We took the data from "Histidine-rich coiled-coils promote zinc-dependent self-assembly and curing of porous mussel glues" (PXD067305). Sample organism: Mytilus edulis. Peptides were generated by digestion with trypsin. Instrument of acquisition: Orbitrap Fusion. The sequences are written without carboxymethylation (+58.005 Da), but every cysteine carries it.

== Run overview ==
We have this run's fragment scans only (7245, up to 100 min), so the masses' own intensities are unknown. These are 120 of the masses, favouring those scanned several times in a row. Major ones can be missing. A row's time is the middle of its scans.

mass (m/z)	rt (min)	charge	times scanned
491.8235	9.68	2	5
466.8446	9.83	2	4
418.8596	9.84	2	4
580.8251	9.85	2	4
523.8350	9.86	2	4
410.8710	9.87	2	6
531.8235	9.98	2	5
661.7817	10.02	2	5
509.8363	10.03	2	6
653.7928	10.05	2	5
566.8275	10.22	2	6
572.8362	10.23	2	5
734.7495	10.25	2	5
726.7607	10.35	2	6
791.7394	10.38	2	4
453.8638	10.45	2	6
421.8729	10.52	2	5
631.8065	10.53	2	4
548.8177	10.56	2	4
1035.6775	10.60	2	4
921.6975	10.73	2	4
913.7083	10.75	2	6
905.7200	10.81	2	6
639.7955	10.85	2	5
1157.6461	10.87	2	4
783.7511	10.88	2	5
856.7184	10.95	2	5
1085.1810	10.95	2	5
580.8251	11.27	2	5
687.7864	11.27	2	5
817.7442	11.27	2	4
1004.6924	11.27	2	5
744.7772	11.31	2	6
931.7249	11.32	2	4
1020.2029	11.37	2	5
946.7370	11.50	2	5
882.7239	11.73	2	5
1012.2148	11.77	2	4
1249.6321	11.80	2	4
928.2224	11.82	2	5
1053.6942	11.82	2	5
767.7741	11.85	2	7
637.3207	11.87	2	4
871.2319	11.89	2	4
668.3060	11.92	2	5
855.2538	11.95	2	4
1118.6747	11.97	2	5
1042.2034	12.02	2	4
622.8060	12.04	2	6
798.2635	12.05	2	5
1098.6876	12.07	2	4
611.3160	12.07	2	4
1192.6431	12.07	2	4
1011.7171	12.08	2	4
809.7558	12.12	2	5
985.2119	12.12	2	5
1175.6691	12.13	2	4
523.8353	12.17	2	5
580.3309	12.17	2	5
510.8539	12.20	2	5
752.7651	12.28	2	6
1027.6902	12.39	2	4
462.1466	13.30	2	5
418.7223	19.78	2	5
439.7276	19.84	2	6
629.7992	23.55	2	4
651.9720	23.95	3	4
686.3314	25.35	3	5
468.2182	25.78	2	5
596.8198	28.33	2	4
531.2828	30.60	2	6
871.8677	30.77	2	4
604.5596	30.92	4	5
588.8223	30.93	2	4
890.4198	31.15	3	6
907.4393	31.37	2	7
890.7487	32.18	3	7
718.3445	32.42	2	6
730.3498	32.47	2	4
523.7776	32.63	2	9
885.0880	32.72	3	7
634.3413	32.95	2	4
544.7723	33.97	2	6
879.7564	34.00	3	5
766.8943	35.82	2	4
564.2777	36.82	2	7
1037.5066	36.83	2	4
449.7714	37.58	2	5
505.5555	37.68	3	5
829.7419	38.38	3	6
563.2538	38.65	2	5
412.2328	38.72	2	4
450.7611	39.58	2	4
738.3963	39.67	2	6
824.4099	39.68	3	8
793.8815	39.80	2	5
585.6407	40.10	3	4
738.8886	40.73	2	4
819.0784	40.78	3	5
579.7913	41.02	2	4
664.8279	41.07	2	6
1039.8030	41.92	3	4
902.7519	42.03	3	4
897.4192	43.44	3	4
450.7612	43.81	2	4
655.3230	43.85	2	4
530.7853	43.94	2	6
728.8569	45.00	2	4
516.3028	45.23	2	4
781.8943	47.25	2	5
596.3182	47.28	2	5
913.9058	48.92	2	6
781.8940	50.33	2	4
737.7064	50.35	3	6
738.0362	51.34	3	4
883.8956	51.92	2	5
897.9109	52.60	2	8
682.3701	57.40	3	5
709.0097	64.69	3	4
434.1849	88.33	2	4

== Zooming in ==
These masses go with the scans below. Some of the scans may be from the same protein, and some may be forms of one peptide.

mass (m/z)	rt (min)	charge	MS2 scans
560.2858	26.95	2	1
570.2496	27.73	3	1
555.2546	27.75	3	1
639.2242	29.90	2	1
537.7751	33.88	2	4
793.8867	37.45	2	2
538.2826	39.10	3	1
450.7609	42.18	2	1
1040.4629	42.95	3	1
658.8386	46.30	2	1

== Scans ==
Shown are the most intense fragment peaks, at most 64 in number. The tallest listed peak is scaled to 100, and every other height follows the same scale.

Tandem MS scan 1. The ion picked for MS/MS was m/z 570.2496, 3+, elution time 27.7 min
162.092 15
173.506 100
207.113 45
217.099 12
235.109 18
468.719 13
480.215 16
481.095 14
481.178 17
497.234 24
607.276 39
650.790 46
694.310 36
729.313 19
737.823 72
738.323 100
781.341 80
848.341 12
Possible sequences:
1. FSSSSGYGGGSSRVCGR (probable, 90%)
Assignments:
468.719 y9++
497.234 y10++
607.276 y12++
650.790 y13++
694.310 y14++
737.823 y15++
781.341 y16++
235.109 b2
729.313 y15-NH3++
217.099 b2-H2O
207.113 a2
738.323 y15++ isotope

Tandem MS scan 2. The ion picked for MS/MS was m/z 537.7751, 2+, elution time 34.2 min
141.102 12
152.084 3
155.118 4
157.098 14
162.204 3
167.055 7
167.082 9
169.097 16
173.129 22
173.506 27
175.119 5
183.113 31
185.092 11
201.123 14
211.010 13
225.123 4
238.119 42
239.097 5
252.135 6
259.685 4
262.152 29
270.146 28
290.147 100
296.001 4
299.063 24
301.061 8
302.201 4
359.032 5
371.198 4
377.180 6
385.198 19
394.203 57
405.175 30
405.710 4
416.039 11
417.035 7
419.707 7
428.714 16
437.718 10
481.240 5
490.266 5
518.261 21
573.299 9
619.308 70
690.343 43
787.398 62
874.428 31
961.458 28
Possible sequences:
1. ISNLLEDS[Formyl]R (unlikely, 30%)
2. something else (likely, 70%)
Assignments:
175.119 y1
290.147 y2
405.175 y3
874.428 y7
437.718 y7++
961.458 y8
481.240 y8++
201.123 b2
428.714 y7-H2O++
183.113 b2-H2O
173.129 a2

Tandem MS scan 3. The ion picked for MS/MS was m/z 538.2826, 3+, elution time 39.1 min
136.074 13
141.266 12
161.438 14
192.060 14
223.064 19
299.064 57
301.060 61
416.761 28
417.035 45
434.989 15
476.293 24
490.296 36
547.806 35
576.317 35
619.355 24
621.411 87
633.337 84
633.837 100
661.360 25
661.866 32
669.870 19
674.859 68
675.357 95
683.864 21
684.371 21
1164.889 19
Possible sequences:
1. YVAATIDDADFLLGK at M+1 (unlikely, 25%)
2. something else (likely, 75%)
Assignments:
675.357 y13++
619.355 b6
136.074 immonium Y

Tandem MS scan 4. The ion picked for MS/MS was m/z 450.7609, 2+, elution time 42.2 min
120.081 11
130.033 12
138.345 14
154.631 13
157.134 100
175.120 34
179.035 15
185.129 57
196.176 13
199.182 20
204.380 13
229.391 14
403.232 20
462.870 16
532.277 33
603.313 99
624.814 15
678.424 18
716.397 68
Possible sequences:
1. ALLAEIDR (confident, 98%)
Assignments:
175.120 y1
403.232 y3
532.277 y4
603.313 y5
716.397 y6
185.129 b2
157.134 a2

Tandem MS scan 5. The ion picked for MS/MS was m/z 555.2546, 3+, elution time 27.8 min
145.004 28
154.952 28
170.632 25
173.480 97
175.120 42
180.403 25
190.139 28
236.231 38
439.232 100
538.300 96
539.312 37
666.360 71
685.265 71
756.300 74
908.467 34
Possible sequences:
1. IHSDCAANQQVTYR (probable, 90%)
Assignments:
175.120 y1
439.232 y3
538.300 y4
666.360 y5
908.467 y7
685.265 b6
756.300 b7

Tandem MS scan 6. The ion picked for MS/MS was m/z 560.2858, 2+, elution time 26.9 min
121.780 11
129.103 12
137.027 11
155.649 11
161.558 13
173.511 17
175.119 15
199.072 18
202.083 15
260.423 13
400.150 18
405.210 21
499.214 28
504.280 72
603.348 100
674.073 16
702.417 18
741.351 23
Possible sequences:
1. ESSNVVVTER (confident, 99%)
Assignments:
175.119 y1
405.210 y3
504.280 y4
603.348 y5
702.417 y6
199.072 b2-H2O
400.150 b4-H2O
499.214 b5-H2O
202.083 internal SN

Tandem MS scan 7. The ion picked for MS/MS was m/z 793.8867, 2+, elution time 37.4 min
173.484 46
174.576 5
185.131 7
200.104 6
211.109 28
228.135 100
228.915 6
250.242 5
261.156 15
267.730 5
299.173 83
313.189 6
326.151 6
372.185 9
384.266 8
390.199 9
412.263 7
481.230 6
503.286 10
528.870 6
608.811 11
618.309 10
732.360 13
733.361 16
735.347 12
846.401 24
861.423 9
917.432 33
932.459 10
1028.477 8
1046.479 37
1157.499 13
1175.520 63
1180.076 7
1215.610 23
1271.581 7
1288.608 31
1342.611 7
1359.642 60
Possible sequences:
1. VQALEEANNDLENK (confident, 99%)
Assignments:
261.156 y2
390.199 y3
503.286 y4
618.309 y5
732.360 y6
846.401 y7
917.432 y8
1046.479 y9
1175.520 y10
1288.608 y11
1359.642 y12
228.135 b2
299.173 b3
412.263 b4
372.185 y3-H2O
1028.477 y9-H2O
1157.499 y10-H2O
1271.581 y11-NH3
1342.611 y12-NH3
735.347 y13-H2O++
211.109 b2-NH3
185.131 internal AL
200.104 internal QA
313.189 internal QAL

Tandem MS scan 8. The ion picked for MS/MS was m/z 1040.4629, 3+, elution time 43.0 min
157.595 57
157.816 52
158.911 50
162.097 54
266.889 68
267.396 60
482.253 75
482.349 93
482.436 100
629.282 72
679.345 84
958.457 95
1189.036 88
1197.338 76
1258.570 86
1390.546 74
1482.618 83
Possible sequences: unknown

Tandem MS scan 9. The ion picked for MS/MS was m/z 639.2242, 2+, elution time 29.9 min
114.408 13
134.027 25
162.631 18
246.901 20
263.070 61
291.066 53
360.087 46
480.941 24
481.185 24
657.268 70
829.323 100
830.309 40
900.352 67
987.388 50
Possible sequences:
1. CESAGN[Deamidated]GYCTR (probable, 90%)
Assignments:
657.268 y5
829.323 y7
900.352 y8
987.388 y9
291.066 b2
360.087 b3-H2O
134.027 a1
263.070 a2

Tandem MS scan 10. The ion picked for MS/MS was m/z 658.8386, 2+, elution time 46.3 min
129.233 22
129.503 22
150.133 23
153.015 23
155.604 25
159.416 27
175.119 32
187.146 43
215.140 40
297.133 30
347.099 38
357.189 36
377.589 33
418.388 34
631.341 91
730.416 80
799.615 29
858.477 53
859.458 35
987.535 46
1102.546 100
Possible sequences:
1. LTDEQVDDIIR (confident, 99%)
Assignments:
175.119 y1
631.341 y5
730.416 y6
858.477 y7
1102.546 y9
215.140 b2
357.189 y6-NH3++
187.146 a2

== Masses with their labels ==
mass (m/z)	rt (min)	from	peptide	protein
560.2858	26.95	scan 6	ESSNVVVTER	DSG1 of Homo sapiens, a contaminant
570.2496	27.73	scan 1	FSSSSGYGGGSSRVCGR	KRT9 of Homo sapiens (or a close relative), a contaminant
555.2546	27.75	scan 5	IHSDCAANQQVTYR	DSG1 of Homo sapiens, a contaminant
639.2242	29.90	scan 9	CESAGN[Deamidated]GYCTR	Foot protein 1 (A0A8S3PYW8)
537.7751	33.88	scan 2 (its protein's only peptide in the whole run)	ISNLLEDS[Formyl]R (only a guess)	AIG1-type G domain-containing protein (A0A8S3T3L5), if the peptide is right (rests on one peptide)
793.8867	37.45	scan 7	VQALEEANNDLENK	KRT9 of Homo sapiens (or a close relative), a contaminant
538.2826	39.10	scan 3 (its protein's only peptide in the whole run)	YVAATIDDADFLLGK at M+1 (only a guess)	EF-hand domain-containing protein (A0A8S3VKR8), if the peptide is right (rests on one peptide)
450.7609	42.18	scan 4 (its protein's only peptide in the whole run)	ALLAEIDR	Uncharacterized protein (A0A8S3TVE5) (rests on one peptide)
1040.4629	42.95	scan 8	unknown	-
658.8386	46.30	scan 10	LTDEQVDDIIR	MYL6 (A0A8S3RD45)

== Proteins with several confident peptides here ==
- Scans 1 and 7: 2 peptides of Keratin, type I cytoskeletal 9 (KRT9, P35527, Homo sapiens), a common contaminant. These scans cover residues 47-63 and 171-184 of its 623 residues.
- Scans 5 and 6: 2 peptides of Desmoglein-1 (DSG1, Q02413, Homo sapiens), a common contaminant. These scans cover residues 73-86 and 916-925 of its 1049 residues.